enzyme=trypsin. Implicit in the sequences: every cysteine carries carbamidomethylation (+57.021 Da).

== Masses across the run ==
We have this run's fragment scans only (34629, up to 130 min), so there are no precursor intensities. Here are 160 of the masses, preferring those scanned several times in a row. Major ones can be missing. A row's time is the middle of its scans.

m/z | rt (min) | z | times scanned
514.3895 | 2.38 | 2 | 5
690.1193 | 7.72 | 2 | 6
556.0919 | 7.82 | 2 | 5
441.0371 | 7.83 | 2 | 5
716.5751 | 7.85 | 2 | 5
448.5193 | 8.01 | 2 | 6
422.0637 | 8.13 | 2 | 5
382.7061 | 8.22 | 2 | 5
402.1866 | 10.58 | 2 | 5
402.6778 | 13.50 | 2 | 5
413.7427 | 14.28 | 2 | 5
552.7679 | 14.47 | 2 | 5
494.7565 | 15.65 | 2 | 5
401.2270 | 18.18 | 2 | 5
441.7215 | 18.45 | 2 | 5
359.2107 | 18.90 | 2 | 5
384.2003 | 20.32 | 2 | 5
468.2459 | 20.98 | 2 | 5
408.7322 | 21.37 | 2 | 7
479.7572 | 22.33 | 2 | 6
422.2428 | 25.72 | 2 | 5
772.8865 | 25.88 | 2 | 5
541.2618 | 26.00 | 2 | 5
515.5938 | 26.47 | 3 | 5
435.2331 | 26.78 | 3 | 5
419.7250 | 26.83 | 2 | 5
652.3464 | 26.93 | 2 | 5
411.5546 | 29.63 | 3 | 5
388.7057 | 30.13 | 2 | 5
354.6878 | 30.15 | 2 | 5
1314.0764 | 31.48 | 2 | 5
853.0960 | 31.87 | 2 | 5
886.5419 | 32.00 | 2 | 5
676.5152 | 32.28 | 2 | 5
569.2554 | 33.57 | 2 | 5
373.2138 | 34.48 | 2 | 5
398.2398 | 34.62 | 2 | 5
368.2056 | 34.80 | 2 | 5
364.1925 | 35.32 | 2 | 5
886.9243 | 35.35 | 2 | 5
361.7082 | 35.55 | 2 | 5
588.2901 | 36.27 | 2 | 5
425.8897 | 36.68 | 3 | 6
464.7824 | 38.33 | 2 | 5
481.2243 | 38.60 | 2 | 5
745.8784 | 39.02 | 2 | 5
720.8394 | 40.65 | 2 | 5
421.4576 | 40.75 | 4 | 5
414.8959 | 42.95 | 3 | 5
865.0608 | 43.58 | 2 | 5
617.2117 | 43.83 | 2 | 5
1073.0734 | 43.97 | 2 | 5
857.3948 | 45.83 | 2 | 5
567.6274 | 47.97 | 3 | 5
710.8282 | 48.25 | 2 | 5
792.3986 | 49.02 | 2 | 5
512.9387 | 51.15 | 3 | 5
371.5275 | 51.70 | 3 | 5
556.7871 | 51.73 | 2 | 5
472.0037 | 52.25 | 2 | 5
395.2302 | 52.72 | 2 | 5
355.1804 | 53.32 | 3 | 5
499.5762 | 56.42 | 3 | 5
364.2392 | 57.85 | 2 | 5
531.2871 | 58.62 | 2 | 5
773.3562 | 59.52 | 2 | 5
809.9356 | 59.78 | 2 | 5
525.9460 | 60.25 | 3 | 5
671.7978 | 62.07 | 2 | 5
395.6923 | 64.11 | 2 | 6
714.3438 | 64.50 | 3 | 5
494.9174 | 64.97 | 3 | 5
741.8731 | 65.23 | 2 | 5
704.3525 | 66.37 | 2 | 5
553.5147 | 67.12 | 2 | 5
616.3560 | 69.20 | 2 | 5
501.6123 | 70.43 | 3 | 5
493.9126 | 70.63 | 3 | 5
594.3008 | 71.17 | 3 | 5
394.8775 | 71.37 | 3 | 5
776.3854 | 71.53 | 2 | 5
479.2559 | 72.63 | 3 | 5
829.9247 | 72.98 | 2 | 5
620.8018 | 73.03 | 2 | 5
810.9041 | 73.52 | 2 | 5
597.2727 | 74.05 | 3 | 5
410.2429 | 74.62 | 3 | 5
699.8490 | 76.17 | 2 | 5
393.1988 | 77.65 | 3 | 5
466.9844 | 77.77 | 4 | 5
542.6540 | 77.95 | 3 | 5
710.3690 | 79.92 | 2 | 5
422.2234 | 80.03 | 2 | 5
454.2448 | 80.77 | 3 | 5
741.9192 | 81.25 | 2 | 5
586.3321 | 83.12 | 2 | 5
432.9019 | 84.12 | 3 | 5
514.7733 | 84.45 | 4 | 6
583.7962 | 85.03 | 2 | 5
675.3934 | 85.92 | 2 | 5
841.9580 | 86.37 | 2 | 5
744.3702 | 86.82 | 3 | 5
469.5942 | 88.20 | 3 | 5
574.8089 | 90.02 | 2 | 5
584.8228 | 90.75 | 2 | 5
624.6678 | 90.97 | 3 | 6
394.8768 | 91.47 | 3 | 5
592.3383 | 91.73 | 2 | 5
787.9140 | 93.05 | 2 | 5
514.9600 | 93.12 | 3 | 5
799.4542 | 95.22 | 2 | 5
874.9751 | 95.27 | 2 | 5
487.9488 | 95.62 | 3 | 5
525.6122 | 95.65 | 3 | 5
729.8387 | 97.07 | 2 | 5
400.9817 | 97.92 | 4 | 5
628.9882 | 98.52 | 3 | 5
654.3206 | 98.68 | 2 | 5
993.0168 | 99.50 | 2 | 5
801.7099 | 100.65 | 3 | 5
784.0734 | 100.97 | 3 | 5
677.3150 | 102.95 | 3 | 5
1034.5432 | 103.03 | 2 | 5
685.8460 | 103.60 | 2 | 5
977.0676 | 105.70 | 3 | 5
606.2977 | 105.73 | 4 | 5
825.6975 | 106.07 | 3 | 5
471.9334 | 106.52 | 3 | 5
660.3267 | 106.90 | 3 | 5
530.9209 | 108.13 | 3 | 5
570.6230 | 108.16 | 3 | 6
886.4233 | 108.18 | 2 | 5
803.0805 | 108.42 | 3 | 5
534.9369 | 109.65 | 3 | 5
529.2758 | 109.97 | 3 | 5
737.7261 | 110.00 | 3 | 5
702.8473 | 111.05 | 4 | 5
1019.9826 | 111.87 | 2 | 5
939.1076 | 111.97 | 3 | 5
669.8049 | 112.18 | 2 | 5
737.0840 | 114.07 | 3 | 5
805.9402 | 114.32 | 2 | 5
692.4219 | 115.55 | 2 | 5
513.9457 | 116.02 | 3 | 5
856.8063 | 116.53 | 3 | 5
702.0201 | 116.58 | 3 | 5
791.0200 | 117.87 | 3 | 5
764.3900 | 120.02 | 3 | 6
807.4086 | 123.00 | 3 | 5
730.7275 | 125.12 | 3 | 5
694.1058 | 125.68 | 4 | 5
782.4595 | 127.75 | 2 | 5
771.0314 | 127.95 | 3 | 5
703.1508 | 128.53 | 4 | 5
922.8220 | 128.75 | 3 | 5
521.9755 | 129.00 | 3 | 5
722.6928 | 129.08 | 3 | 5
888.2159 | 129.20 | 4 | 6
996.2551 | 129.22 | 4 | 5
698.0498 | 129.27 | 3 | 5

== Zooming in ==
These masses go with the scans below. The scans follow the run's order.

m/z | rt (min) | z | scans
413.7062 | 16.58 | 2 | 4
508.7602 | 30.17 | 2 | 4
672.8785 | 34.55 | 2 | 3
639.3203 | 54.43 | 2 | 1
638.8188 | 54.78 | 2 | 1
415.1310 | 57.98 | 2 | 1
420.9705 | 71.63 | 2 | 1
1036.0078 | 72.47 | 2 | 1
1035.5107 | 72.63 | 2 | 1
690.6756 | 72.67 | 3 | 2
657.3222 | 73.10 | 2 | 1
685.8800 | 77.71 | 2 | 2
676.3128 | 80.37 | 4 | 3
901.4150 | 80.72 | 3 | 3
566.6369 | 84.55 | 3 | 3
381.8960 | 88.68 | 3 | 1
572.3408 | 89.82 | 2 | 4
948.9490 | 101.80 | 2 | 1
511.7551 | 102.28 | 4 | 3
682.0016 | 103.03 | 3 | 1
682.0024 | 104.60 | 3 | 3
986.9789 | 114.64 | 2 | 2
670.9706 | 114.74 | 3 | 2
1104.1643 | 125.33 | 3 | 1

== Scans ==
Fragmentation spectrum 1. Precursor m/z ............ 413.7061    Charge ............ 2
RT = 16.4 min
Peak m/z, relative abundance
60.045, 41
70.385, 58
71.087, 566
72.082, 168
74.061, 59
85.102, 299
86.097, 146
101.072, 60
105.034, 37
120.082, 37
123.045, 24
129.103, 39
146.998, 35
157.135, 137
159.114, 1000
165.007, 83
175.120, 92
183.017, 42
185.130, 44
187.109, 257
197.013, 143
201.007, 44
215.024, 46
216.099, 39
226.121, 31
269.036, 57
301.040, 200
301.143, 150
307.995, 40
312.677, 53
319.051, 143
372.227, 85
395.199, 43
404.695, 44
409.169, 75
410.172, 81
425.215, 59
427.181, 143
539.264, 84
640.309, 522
Fragment matches: 60.045 a1 | 72.082 imm(V) | 74.061 imm(T) | 159.114 a2 | 175.120 y1 | 187.109 b2 | 216.099 int(TN) | 425.215 y3 | 539.264 y4 | 640.309 y5
Top hit: SVTNSYR - 95%

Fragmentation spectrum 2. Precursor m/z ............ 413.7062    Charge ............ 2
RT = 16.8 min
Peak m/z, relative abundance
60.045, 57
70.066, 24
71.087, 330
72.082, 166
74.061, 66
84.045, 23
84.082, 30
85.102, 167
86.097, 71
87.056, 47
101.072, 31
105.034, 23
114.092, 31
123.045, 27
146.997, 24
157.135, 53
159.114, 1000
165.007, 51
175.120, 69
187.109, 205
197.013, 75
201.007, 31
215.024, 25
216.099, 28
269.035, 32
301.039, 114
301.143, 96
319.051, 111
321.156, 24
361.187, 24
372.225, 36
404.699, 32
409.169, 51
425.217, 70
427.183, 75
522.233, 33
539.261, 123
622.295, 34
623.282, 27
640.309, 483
Same precursor as scan 1 and at about the same time. The peaks in common include that scan's b2, y1, y3, y4 and y5.
Fragment matches: 60.045 a1 | 72.082 imm(V) | 74.061 imm(T) | 87.056 imm(N) | 159.114 a2 | 175.120 y1 | 187.109 b2 | 216.099 int(TN) | 321.156 y2-NH3 | 361.187 y6-H2O^2 | 425.217 y3 | 522.233 y4-NH3 | 539.261 y4 | 622.295 y5-H2O | 623.282 y5-NH3 | 640.309 y5
Top hit: SVTNSYR - 99%

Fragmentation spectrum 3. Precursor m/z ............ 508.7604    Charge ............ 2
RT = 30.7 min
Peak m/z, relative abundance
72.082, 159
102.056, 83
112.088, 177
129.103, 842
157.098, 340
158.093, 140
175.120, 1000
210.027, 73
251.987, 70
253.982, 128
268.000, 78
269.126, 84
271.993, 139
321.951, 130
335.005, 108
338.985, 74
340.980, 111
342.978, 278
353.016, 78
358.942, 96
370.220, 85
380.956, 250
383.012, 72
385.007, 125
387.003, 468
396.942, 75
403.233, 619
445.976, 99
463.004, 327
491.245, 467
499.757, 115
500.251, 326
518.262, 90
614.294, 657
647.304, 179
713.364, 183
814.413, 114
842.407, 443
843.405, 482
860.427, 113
Fragment matches: 72.082 imm(V) | 102.056 imm(E) | 112.088 imm(R-NH3) | 129.103 a2 | 157.098 b2 | 158.093 y1-NH3 | 175.120 y1 | 370.220 b4 | 403.233 y3 | 499.757 precursor-H2O^2 | 500.251 precursor-NH3^2 | 518.262 y4 | 614.294 b6 | 647.304 y5 | 713.364 b7 | 814.413 a8 | 842.407 b8 | 843.405 y7-NH3 | 860.427 y7
Top hit: GVGREDVER - 99%

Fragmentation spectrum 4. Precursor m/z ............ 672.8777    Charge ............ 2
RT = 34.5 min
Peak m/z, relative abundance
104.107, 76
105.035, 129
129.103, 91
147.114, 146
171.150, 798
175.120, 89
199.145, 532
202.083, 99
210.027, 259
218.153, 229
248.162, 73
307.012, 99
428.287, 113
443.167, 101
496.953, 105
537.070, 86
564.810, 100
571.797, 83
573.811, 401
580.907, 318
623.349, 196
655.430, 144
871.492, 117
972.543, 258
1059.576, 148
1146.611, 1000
Fragment matches: 129.103 y1-H2O | 147.114 y1 | 171.150 a2 | 199.145 b2 | 218.153 y2 | 428.287 y4 | 564.810 y11-H2O^2 | 573.811 y11^2 | 623.349 y12^2 | 655.430 y6 | 871.492 y8 | 972.543 y9 | 1059.576 y10 | 1146.611 y11
Top hit: VVSSTSEARPIAK - 99%

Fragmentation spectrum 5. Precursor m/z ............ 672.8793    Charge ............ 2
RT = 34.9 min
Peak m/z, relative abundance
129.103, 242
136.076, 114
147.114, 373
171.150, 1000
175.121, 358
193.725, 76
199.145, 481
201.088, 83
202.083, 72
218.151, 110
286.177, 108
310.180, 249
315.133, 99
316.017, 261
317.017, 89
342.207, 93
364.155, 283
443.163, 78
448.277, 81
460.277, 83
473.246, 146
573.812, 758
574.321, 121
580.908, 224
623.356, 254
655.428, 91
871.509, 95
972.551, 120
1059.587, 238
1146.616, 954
Same precursor as scan 4 and at about the same time. Shared peaks include that scan's y1, y2, y6, y8, y9, y10, y11 and y11^2.
Fragment matches: 129.103 y1-H2O | 147.114 y1 | 171.150 a2 | 199.145 b2 | 201.088 int(EA) | 218.151 y2 | 286.177 b3 | 573.812 y11^2 | 655.428 y6 | 871.509 y8 | 972.551 y9 | 1059.587 y10 | 1146.616 y11
Top hit: VVSSTSEARPIAK - 99%

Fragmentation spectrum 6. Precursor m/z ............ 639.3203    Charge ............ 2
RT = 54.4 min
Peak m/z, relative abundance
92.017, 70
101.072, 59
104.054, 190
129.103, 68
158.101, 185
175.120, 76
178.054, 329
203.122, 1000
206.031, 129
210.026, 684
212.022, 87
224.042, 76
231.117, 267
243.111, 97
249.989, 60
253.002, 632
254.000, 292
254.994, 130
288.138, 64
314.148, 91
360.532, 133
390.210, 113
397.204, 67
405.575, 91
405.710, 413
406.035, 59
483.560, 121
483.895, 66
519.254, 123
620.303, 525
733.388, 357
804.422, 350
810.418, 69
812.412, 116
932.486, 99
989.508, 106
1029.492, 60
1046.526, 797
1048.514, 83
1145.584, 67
Fragment matches: 101.072 imm(Q) | 104.054 imm(M) | 175.120 y1 | 203.122 a2 | 231.117 b2 | 243.111 int(GGQ) | 288.138 b3 | 314.148 int(GGQA) | 390.210 y4 | 519.254 y5 | 620.303 y6 | 733.388 y7 | 804.422 y8 | 932.486 y9 | 989.508 y10 | 1029.492 y11-NH3 | 1046.526 y11 | 1145.584 y12
Top hit: MVGGQAITEASGR picked at isotope +1 - 99%

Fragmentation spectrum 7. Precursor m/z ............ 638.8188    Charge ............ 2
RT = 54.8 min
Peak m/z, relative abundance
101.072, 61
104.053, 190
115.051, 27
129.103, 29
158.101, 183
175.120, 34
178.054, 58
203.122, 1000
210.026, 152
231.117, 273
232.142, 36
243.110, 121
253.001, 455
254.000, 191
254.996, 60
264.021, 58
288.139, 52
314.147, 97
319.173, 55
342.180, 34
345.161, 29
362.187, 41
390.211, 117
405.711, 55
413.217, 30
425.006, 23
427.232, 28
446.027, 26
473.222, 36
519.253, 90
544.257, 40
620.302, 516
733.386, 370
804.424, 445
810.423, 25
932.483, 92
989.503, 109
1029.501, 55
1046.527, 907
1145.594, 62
Fragment matches: 101.072 imm(Q) | 104.053 imm(M) | 115.051 int(GG) | 175.120 y1 | 203.122 a2 | 231.117 b2 | 232.142 y2 | 243.110 int(GGQ) | 288.139 b3 | 314.147 int(GGQA) | 319.173 y3 | 342.180 int(VGGQ) | 345.161 b4 | 390.211 y4 | 473.222 b5 | 519.253 y5 | 544.257 b6 | 620.302 y6 | 733.386 y7 | 804.424 y8 | 932.483 y9 | 989.503 y10 | 1029.501 y11-NH3 | 1046.527 y11 | 1145.594 y12
Top hit: MVGGQAITEASGR - 99%

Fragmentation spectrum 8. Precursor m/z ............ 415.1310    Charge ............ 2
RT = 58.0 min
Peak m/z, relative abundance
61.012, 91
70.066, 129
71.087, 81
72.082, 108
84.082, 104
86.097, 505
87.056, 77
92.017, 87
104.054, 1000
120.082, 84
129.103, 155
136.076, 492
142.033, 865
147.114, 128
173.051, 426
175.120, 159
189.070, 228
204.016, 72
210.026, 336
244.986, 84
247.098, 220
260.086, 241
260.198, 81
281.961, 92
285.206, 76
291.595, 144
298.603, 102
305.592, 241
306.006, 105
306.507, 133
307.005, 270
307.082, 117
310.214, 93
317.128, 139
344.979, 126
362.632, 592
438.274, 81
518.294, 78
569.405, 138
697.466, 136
Fragment matches: none
Top hit: not identified

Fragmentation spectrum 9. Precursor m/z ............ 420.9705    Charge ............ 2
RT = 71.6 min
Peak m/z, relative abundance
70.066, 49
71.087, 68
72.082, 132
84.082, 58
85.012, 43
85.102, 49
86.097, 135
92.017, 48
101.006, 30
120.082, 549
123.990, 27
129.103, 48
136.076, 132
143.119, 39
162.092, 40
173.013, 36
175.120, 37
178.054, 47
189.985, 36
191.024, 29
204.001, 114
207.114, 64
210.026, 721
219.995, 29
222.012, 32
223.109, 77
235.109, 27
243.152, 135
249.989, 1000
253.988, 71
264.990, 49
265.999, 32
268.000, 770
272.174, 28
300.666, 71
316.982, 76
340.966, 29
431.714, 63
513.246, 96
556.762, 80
Fragment matches: none
Top hit: no reliable match

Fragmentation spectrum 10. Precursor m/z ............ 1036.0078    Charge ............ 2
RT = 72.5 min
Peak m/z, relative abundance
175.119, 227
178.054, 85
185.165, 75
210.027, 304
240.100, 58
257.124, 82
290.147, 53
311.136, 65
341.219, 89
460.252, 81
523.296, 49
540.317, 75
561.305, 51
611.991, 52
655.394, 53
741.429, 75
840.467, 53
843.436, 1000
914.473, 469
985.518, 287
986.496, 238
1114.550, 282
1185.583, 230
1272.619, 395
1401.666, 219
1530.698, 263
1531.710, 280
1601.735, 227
Fragment matches: 175.119 y1 | 185.165 a2 | 257.124 int(QQ) | 290.147 y2 | 341.219 b3 | 460.252 y4 | 523.296 b5-NH3 | 540.317 b5 | 561.305 y5 | 843.436 y8 | 914.473 y9 | 985.518 y10 | 1114.550 y11 | 1185.583 y12 | 1272.619 y13 | 1401.666 y14 | 1530.698 y15 | 1531.710 y15 13C | 1601.735 y16
Top hit: LVQQAEESAEAAPNATGIDR picked at isotope +1 - 99%

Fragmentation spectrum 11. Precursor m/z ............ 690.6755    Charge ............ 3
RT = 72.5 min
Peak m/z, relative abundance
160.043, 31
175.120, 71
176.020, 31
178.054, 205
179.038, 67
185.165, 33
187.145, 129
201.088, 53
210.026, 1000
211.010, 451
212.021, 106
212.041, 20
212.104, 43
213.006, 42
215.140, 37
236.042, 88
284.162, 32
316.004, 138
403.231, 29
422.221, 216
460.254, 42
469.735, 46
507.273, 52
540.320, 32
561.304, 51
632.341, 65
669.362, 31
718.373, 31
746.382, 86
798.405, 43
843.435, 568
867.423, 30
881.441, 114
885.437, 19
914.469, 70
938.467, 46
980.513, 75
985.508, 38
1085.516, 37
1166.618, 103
Fragment matches: 175.120 y1 | 185.165 a2 | 403.231 y3 | 422.221 y8^2 | 460.254 y4 | 540.320 b5 | 561.304 y5 | 632.341 y6 | 669.362 b6 | 746.382 y7 | 798.405 b7 | 843.435 y8 | 867.423 b8-H2O | 885.437 b8 | 914.469 y9 | 938.467 b9-H2O | 985.508 y10 | 1085.516 b10
Top hit: LVQQAEESAEAAPNATGIDR - 99%
Another precursor seems to contribute: TISVVYTVDQGAK/2 at m/z 690.87, with 215.140 b2 | 718.373 y7 | 881.441 y8 | 980.513 y9 | 1166.618 y11

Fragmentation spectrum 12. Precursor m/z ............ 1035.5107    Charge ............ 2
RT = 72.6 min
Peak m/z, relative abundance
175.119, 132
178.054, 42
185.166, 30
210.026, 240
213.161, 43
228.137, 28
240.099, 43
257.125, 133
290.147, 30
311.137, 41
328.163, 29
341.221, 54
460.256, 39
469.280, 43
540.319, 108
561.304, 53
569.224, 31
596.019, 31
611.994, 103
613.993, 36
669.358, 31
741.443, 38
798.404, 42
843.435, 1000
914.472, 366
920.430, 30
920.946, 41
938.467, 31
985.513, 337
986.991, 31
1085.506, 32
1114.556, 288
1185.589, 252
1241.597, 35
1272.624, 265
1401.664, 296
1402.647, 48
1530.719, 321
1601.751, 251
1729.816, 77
The same neutral mass as scan 11, in a different charge state and at about the same time. The peaks in common include scan 11's b7, b10, y1, y4, y5, y8, y9 and y10.
Fragment matches: 175.119 y1 | 185.166 a2 | 213.161 b2 | 228.137 int(VQ) | 257.125 int(QQ) | 290.147 y2 | 328.163 int(QQA) | 341.221 b3 | 460.256 y4 | 469.280 b4 | 540.319 b5 | 561.304 y5 | 669.358 b6 | 798.404 b7 | 843.435 y8 | 914.472 y9 | 920.430 y18-H2O^2 | 938.467 b9-H2O | 985.513 y10 | 1085.506 b10 | 1114.556 y11 | 1185.589 y12 | 1272.624 y13 | 1401.664 y14 | 1530.719 y15 | 1601.751 y16 | 1729.816 y17
Top hit: LVQQAEESAEAAPNATGIDR - 99%

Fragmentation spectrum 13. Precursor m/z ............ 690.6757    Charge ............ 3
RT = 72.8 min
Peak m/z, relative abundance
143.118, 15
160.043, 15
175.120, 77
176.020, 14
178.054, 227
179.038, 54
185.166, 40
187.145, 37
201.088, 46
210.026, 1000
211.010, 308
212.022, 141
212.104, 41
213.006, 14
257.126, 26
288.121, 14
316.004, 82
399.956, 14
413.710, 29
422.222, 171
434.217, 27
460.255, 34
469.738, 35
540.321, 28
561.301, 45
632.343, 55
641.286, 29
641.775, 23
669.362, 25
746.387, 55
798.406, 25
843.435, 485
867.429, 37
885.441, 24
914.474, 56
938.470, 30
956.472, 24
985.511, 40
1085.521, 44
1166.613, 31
Same precursor as scan 11 and at about the same time. The peaks in common include that scan's y4, y5, y6, y7, y8, y8^2, y9 and y10.
Fragment matches: 175.120 y1 | 185.166 a2 | 288.121 int(ESA) | 413.710 y8-NH3^2 | 422.222 y8^2 | 460.255 y4 | 540.321 b5 | 561.301 y5 | 632.343 y6 | 669.362 b6 | 746.387 y7 | 798.406 b7 | 843.435 y8 | 867.429 b8-H2O | 885.441 b8 | 914.474 y9 | 938.470 b9-H2O | 956.472 b9 | 985.511 y10 | 1085.521 b10
Top hit: LVQQAEESAEAAPNATGIDR - 99%

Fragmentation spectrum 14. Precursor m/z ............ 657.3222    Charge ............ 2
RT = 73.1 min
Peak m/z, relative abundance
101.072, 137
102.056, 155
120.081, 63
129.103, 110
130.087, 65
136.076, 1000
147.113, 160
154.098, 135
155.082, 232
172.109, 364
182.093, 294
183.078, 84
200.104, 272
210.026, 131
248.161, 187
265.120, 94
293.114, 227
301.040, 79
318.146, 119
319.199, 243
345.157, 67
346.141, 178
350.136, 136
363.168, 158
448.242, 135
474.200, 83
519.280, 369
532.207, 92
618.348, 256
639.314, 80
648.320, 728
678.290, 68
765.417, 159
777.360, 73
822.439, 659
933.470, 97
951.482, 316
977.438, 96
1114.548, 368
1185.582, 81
Fragment matches: 101.072 a1 | 102.056 imm(E) | 120.081 imm(F) | 129.103 y1-H2O | 130.087 y1-NH3 | 136.076 imm(Y) | 147.113 y1 | 172.109 a2 | 182.093 b2-H2O | 183.078 b2-NH3 | 200.104 b2 | 248.161 y2 | 265.120 int(YE-CO) | 293.114 int(YE) | 319.199 y3 | 345.157 b3-H2O | 346.141 b3-NH3 | 350.136 int(YEG) | 363.168 b3 | 448.242 y4 | 474.200 b4-H2O | 519.280 y5 | 532.207 b5-NH3 | 618.348 y6 | 648.320 precursor-H2O^2 | 678.290 b6-H2O | 765.417 y7 | 777.360 b7-H2O | 822.439 y8 | 933.470 y9-H2O | 951.482 y9 | 977.438 b9-H2O | 1114.548 y10 | 1185.582 y11
Top hit: QAYEGFVAEATK - 99%

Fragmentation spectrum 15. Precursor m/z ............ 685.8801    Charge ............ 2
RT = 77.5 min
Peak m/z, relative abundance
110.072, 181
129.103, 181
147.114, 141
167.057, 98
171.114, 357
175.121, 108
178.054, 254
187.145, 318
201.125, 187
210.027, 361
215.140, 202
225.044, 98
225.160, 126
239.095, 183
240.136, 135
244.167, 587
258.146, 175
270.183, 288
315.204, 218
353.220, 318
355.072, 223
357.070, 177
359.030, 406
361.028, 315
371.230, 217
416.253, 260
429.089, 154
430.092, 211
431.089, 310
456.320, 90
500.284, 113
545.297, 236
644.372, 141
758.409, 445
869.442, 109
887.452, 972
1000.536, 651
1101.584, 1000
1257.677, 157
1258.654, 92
Fragment matches: 129.103 y1-H2O | 147.114 y1 | 171.114 b2 | 187.145 int(TL-CO) | 201.125 int(VT) | 215.140 int(TL) | 240.136 int(GVT-H2O) | 244.167 y2 | 258.146 int(GVT) | 270.183 b3 | 315.204 y3 | 353.220 b4-H2O | 371.230 b4 | 416.253 y4 | 545.297 y5 | 758.409 y7 | 869.442 y8-H2O | 887.452 y8 | 1000.536 y9 | 1101.584 y10 | 1257.677 y12
Top hit: LGVTLENVETAPK - 99%

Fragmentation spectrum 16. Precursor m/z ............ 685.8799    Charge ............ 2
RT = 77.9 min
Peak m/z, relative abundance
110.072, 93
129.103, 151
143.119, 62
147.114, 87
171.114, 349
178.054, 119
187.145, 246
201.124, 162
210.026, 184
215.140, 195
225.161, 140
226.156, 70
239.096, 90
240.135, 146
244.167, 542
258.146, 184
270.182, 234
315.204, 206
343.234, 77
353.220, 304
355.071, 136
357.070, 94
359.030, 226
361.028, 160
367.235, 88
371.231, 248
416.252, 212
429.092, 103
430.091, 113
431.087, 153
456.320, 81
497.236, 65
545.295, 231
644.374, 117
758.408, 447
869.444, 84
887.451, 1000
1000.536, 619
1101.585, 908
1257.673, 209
The same precursor as scan 15 and at about the same time. The peaks in common include that scan's y3, y4, y5, y7, y8, y9, y10 and y12.
Fragment matches: 129.103 y1-H2O | 143.119 a2 | 147.114 y1 | 171.114 b2 | 187.145 int(TL-CO) | 201.124 int(VT) | 215.140 int(TL) | 226.156 y2-H2O | 240.135 int(GVT-H2O) | 244.167 y2 | 258.146 int(GVT) | 270.182 b3 | 315.204 y3 | 343.234 a4 | 353.220 b4-H2O | 371.231 b4 | 416.252 y4 | 545.295 y5 | 758.408 y7 | 869.444 y8-H2O | 887.451 y8 | 1000.536 y9 | 1101.585 y10 | 1257.673 y12
Top hit: LGVTLENVETAPK - 99%

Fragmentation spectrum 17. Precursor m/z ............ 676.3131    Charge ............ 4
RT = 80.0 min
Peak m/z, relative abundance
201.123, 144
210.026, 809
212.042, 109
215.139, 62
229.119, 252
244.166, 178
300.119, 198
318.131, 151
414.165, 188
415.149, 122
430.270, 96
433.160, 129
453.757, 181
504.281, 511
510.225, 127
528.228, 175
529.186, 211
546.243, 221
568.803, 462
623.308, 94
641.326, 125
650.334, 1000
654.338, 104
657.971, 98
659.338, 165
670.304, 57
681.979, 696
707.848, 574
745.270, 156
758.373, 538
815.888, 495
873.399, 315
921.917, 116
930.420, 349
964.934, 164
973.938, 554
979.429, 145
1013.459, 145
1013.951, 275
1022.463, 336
Fragment matches: 201.123 a2 | 229.119 b2 | 300.119 int(STE-H2O) | 318.131 int(STE) | 414.165 int(PSND) | 433.160 int(DSTE) | 453.757 y8^2 | 504.281 y9^2 | 528.228 b5-H2O | 546.243 b5 | 568.803 y10^2 | 650.334 y11^2 | 681.979 y18^3 | 707.848 y12^2 | 758.373 y13^2 | 815.888 y14^2 | 873.399 y15^2 | 921.917 y16-NH3^2 | 930.420 y16^2 | 964.934 y17-H2O^2 | 973.938 y17^2 | 1013.459 y18-H2O^2 | 1013.951 y18-NH3^2 | 1022.463 y18^2
Top hit: LDSTELPSNDDTDYETGNLGHRPR - 99%

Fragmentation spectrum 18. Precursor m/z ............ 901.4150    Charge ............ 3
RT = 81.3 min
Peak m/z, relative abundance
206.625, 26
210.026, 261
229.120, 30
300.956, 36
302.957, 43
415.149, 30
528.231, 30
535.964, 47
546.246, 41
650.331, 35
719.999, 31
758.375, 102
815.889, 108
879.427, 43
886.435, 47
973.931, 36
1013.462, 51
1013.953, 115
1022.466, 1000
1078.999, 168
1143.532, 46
The same neutral mass as scan 17, at another charge. Recurring here: that scan's b2, b5, y11^2, y13^2, y14^2 and y18^2.
Fragment matches: 229.120 b2 | 528.231 b5-H2O | 546.246 b5 | 650.331 y11^2 | 758.375 y13^2 | 815.889 y14^2 | 1013.462 y18-H2O^2 | 1013.953 y18-NH3^2 | 1022.466 y18^2 | 1143.532 y20^2
Top hit: LDSTELPSNDDTDYETGNLGHRPR - 90%

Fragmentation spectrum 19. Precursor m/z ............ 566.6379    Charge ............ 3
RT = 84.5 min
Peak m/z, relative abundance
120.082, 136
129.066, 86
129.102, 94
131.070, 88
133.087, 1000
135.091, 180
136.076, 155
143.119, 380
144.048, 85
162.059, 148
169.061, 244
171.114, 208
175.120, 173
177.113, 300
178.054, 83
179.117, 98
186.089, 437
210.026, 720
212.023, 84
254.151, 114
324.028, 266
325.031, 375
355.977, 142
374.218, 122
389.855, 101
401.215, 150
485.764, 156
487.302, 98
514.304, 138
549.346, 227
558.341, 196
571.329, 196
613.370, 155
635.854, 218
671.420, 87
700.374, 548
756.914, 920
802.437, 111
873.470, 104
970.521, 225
Fragment matches: 169.061 b2-NH3 | 175.120 y1 | 186.089 b2 | 374.218 y3 | 487.302 y4 | 558.341 y5 | 571.329 y10^2 | 635.854 y11^2 | 671.420 y6 | 700.374 y12^2 | 756.914 y13^2
Top hit: GQLEEARNELAIAQR - 99%

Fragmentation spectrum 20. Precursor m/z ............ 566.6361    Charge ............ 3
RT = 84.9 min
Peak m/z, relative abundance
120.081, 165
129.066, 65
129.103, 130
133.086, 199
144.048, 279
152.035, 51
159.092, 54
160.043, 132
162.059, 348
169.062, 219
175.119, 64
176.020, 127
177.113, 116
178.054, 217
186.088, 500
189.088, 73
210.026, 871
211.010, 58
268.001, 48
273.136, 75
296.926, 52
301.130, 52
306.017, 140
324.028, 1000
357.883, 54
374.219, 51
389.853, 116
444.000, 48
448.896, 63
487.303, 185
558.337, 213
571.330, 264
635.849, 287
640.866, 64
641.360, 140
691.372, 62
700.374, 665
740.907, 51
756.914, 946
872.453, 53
The same precursor as scan 19 and at about the same time. The peaks in common include that scan's y1, y3, y4, y5, y10^2, y11^2, y12^2 and y13^2.
Fragment matches: 169.062 b2-NH3 | 175.119 y1 | 186.088 b2 | 374.219 y3 | 487.303 y4 | 558.337 y5 | 571.330 y10^2 | 635.849 y11^2 | 691.372 y12-H2O^2 | 700.374 y12^2 | 756.914 y13^2
Top hit: GQLEEARNELAIAQR - 99%

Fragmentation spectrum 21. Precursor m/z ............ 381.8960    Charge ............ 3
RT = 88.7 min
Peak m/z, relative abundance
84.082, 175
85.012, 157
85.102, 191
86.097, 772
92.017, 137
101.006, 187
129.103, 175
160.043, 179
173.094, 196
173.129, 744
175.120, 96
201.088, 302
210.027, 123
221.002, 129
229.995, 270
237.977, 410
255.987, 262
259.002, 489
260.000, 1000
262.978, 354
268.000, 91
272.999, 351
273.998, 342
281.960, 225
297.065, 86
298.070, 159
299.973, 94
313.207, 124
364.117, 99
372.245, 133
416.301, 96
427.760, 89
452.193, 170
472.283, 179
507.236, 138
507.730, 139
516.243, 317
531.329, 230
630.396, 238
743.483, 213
Fragment matches: 84.082 imm(K-NH3) | 86.097 imm(L/I) | 173.129 a2 | 175.120 y1 | 372.245 y6^2 | 416.301 y3 | 427.760 y7-H2O^2 | 472.283 y8^2 | 531.329 y4 | 630.396 y5 | 743.483 y6
Top hit: TVAELVDKLR - 99%

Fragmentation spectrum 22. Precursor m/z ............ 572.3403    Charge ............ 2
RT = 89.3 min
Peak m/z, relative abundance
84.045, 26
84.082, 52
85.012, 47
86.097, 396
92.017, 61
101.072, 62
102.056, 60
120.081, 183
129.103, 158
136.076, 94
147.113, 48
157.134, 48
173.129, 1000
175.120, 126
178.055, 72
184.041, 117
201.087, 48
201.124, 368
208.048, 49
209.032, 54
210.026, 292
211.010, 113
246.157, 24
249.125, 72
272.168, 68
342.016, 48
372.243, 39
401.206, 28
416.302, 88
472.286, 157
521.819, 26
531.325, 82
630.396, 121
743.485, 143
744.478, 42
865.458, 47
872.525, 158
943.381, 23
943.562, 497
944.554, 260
The same neutral mass as scan 21, at another charge. The peaks in common include scan 21's y1, y3, y4, y5, y6, y6^2 and y8^2.
Fragment matches: 84.045 imm(E-H2O) | 84.082 imm(K-NH3) | 86.097 imm(L/I) | 102.056 imm(E) | 173.129 a2 | 175.120 y1 | 201.087 int(AE) | 201.124 b2 | 372.243 y6^2 | 401.206 b4 | 416.302 y3 | 472.286 y8^2 | 521.819 y9^2 | 531.325 y4 | 630.396 y5 | 743.485 y6 | 872.525 y7 | 943.562 y8
Top hit: TVAELVDKLR - 99%

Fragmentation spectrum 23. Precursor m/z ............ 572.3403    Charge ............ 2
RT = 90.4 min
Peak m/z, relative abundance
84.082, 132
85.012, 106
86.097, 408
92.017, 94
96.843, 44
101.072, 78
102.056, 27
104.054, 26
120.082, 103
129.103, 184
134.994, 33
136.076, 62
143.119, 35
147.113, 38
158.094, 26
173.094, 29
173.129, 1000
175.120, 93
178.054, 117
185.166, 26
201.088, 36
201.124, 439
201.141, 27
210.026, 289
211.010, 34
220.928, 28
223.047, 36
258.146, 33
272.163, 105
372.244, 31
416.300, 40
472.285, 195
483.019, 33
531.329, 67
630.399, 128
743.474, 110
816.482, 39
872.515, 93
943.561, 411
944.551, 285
Same precursor as scan 22. Recurring here: that scan's y3, y4, y5, y6, y6^2, y7, y8 and y8^2.
Fragment matches: 84.082 imm(K-NH3) | 86.097 imm(L/I) | 102.056 imm(E) | 158.094 y1-NH3 | 173.094 int(AE-CO) | 173.129 a2 | 175.120 y1 | 201.088 int(AE) | 201.124 b2 | 272.163 b3 | 372.244 y6^2 | 416.300 y3 | 472.285 y8^2 | 531.329 y4 | 630.399 y5 | 743.474 y6 | 872.515 y7 | 943.561 y8
Top hit: TVAELVDKLR - 99%

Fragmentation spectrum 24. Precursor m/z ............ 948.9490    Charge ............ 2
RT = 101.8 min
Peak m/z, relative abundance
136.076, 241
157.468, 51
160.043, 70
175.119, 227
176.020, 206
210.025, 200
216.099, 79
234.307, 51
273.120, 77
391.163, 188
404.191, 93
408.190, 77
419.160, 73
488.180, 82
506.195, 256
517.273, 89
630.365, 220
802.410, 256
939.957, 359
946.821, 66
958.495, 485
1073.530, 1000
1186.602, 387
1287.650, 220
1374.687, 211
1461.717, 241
Fragment matches: 136.076 imm(Y) | 175.119 y1 | 216.099 b2 | 273.120 b3 | 404.191 y3 | 419.160 b4-NH3 | 506.195 b5-NH3 | 517.273 y4 | 630.365 y5 | 802.410 y7 | 939.957 precursor-H2O^2 | 958.495 y9 | 1073.530 y10 | 1186.602 y11 | 1287.650 y12 | 1374.687 y13 | 1461.717 y14
Top hit: QSGYSSTIN(+0.98)GVGDLLNDR - 99%

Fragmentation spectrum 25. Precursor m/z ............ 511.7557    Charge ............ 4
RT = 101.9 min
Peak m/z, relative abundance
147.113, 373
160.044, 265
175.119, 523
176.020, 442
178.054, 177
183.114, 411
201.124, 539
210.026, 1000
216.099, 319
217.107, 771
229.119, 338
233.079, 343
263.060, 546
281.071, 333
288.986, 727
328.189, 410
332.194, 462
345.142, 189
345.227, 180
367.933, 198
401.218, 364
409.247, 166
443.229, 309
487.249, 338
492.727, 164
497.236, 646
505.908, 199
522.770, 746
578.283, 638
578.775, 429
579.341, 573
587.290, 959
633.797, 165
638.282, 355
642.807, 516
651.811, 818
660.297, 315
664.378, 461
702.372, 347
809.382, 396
Fragment matches: 147.113 y1 | 201.124 a2 | 229.119 b2 | 328.189 b3 | 401.218 y6^2 | 409.247 b4-H2O | 487.249 y8^2 | 522.770 y9^2 | 578.283 y10-H2O^2 | 578.775 y10-NH3^2 | 587.290 y10^2 | 642.807 y11-H2O^2 | 651.811 y11^2 | 664.378 y5 | 809.382 y14^2
Top hit: EVVVSDIEEAGDHDVFRK - 99%

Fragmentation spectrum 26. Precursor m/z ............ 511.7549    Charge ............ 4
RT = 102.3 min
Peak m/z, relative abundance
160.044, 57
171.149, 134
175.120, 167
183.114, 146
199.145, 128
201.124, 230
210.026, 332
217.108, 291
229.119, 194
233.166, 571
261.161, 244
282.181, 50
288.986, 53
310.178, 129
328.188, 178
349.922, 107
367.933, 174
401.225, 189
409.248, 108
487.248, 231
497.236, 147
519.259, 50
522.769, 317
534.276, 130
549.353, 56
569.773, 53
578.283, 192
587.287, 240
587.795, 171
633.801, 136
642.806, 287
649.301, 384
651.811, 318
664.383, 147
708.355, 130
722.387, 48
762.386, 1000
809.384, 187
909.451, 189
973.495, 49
Same precursor as scan 25 and at about the same time. Shared peaks include scan 25's b3, y5, y6^2, y8^2, y9^2, y10^2, y11^2 and y14^2.
Fragment matches: 171.149 int(VV-CO) | 199.145 int(VV) | 201.124 a2 | 229.119 b2 | 310.178 b3-H2O | 328.188 b3 | 401.225 y6^2 | 409.248 b4-H2O | 487.248 y8^2 | 522.769 y9^2 | 549.353 y4 | 578.283 y10-H2O^2 | 587.287 y10^2 | 642.806 y11-H2O^2 | 651.811 y11^2 | 664.383 y5 | 708.355 y12^2 | 809.384 y14^2 | 973.495 y8
Top hit: EVVVSDIEEAGDHDVFRK - 99%

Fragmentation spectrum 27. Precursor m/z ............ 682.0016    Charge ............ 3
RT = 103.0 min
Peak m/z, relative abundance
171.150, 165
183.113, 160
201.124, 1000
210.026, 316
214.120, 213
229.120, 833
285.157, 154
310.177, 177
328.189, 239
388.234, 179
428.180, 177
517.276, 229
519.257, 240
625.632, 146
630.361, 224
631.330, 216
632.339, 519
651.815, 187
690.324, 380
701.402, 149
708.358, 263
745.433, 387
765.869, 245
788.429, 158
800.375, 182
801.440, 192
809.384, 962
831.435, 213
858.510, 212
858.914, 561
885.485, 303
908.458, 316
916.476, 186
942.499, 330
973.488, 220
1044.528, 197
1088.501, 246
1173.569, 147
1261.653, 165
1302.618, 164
Same neutral mass as scan 26, in a different charge state. Shared peaks include that scan's b2, b3, y8, y11^2, y12^2 and y14^2.
Fragment matches: 201.124 a2 | 229.120 b2 | 310.177 b3-H2O | 328.189 b3 | 651.815 y11^2 | 708.358 y12^2 | 765.869 y13^2 | 800.375 y14-H2O^2 | 801.440 y6 | 809.384 y14^2 | 858.914 y15^2 | 908.458 y16^2 | 916.476 y7 | 973.488 y8 | 1044.528 y9 | 1173.569 y10 | 1302.618 y11
Top hit: EVVVSDIEEAGDHDVFRK - 99%

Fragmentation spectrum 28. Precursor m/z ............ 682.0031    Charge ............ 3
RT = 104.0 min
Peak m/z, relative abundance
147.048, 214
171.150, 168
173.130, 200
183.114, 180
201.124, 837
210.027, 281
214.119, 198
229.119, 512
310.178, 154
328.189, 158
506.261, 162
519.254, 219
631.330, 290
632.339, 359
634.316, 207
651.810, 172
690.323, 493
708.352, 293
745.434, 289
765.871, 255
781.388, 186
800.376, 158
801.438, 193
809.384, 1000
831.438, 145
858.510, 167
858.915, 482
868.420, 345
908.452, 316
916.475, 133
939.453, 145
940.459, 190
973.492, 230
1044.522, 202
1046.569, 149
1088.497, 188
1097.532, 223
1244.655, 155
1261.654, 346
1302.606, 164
The same neutral mass as scan 26, in a different charge state, but 2 min later. Recurring here: that scan's b2, b3, y8, y11^2, y12^2 and y14^2.
Fragment matches: 201.124 a2 | 229.119 b2 | 310.178 b3-H2O | 328.189 b3 | 651.810 y11^2 | 708.352 y12^2 | 765.871 y13^2 | 800.376 y14-H2O^2 | 801.438 y6 | 809.384 y14^2 | 858.915 y15^2 | 908.452 y16^2 | 916.475 y7 | 940.459 b17-H2O^2 | 973.492 y8 | 1044.522 y9 | 1302.606 y11
Top hit: EVVVSDIEEAGDHDVFRK - 99%

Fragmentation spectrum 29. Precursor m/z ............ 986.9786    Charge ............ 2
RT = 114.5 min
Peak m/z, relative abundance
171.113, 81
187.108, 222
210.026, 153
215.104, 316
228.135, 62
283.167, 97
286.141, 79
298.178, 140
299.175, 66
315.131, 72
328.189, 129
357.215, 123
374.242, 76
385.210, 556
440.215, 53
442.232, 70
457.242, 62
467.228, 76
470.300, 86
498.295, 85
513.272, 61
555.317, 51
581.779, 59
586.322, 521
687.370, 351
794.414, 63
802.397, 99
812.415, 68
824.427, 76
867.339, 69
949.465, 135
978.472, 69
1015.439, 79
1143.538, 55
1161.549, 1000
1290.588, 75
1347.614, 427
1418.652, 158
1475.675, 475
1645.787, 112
Fragment matches: 171.113 int(IG) | 187.108 a2 | 215.104 b2 | 228.135 int(NI) | 299.175 int(GLGA) | 315.131 int(GAGE) | 328.189 b3 | 357.215 y3-NH3 | 374.242 y3 | 385.210 b4 | 440.215 int(PDNI) | 470.300 a5 | 498.295 b5 | 555.317 b6 | 586.322 y5 | 687.370 y6 | 794.414 b9-H2O | 802.397 y7 | 812.415 b9 | 949.465 y8 | 978.472 precursor-NH3^2 | 1143.538 y10-H2O | 1161.549 y10 | 1290.588 y11 | 1347.614 y12 | 1418.652 y13 | 1475.675 y14 | 1645.787 y16
Top hit: DVIGLGAGEPDFDTPDNIK - 99%

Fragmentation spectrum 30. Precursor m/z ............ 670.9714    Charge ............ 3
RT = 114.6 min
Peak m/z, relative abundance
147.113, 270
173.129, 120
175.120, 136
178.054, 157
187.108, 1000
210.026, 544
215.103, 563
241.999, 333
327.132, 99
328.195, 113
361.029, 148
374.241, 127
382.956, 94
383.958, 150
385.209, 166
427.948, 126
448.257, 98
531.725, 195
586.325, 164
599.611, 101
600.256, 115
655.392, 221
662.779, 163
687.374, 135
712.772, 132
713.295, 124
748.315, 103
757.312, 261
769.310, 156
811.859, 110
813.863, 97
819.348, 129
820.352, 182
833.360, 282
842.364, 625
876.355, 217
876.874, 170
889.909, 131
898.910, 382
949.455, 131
Against scan 29, the neutral mass is about 37.95 Da heavier. Shared peaks include that scan's b2, b4, y3, y5 and y6.
Fragment matches: 147.113 y1 | 187.108 a2 | 215.103 b2 | 327.132 int(PDN) | 374.241 y3 | 385.209 b4 | 586.325 y5 | 599.611 y17^3 | 687.374 y6 | 748.315 y14-H2O^2 | 757.312 y14^2 | 813.863 y15^2 | 833.360 y16-H2O^2 | 842.364 y16^2 | 889.909 y17-H2O^2 | 898.910 y17^2
Top hit: DVIGLGAGEPDFDTPDNIK + a calcium ion in place of two protons (+37.947 Da) (site open) - 90%

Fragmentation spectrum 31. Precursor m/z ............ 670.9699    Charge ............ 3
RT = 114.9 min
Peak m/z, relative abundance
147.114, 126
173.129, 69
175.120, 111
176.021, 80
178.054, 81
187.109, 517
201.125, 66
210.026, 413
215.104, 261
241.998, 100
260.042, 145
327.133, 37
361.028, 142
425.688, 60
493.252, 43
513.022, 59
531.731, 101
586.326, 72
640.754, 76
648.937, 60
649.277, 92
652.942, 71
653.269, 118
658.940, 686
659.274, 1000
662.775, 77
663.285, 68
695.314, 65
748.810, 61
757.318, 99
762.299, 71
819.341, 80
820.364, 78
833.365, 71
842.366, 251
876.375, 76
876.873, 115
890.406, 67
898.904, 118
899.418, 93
Fragment matches: 147.114 y1 | 187.109 a2 | 215.104 b2 | 327.133 int(PDN) | 586.326 y5 | 748.810 y14-NH3^2 | 757.318 y14^2 | 833.365 y16-H2O^2 | 842.366 y16^2 | 890.406 y17-NH3^2 | 898.904 y17^2
Top hit: DVIGLGAGEPDFDTPDNIK with a calcium ion in place of two protons (+37.947 Da); the site is not settled - 40%

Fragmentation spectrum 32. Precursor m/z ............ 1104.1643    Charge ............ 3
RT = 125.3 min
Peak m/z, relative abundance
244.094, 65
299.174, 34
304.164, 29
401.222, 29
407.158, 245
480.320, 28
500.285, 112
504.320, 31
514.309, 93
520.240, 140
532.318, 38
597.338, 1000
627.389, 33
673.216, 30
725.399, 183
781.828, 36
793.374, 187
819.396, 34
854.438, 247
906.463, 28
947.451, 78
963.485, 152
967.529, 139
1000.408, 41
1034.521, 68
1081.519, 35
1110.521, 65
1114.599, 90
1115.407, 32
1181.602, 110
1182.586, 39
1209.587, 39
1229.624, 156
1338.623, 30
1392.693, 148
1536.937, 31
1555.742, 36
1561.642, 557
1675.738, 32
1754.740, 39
Fragment matches: 244.094 b2 | 299.174 y5^2 | 304.164 y2 | 407.158 b3 | 500.285 y4 | 520.240 b4 | 597.338 y5 | 725.399 y6 | 819.396 b7 | 854.438 y7 | 947.451 b8 | 967.529 y8 | 1110.521 b9 | 1114.599 y9 | 1209.587 b10 | 1229.624 y10 | 1338.623 b11 | 1392.693 y11 | 1555.742 y12 | 1754.740 b15
Top hit: NEYILDAQYVEDDDAYYDFLEQPPVER picked at isotope +1 - 99%

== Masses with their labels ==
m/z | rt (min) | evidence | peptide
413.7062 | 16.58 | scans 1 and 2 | SVTNSYR
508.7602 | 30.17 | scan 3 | GVGREDVER
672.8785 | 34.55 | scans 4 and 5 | VVSSTSEARPIAK
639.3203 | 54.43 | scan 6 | MVGGQAITEASGR picked at isotope +1
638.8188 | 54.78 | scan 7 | MVGGQAITEASGR
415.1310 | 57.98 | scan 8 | unlabelled
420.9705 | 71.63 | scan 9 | unlabelled
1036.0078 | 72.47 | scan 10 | LVQQAEESAEAAPNATGIDR picked at isotope +1
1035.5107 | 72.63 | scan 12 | LVQQAEESAEAAPNATGIDR
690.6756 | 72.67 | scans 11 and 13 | LVQQAEESAEAAPNATGIDR
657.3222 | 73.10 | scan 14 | QAYEGFVAEATK
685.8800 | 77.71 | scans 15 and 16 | LGVTLENVETAPK
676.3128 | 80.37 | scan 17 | LDSTELPSNDDTDYETGNLGHRPR
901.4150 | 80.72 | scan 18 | LDSTELPSNDDTDYETGNLGHRPR
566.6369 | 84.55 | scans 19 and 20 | GQLEEARNELAIAQR
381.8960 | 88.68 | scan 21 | TVAELVDKLR
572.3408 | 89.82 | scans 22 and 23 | TVAELVDKLR
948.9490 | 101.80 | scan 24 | QSGYSSTIN(+0.98)GVGDLLNDR
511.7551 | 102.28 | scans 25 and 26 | EVVVSDIEEAGDHDVFRK
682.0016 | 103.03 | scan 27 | EVVVSDIEEAGDHDVFRK
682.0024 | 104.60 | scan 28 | EVVVSDIEEAGDHDVFRK
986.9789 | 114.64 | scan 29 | DVIGLGAGEPDFDTPDNIK
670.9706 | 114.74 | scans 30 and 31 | DVIGLGAGEPDFDTPDNIK, carrying a calcium ion in place of two protons (+37.947 Da) at an undetermined site
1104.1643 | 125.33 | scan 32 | NEYILDAQYVEDDDAYYDFLEQPPVER picked at isotope +1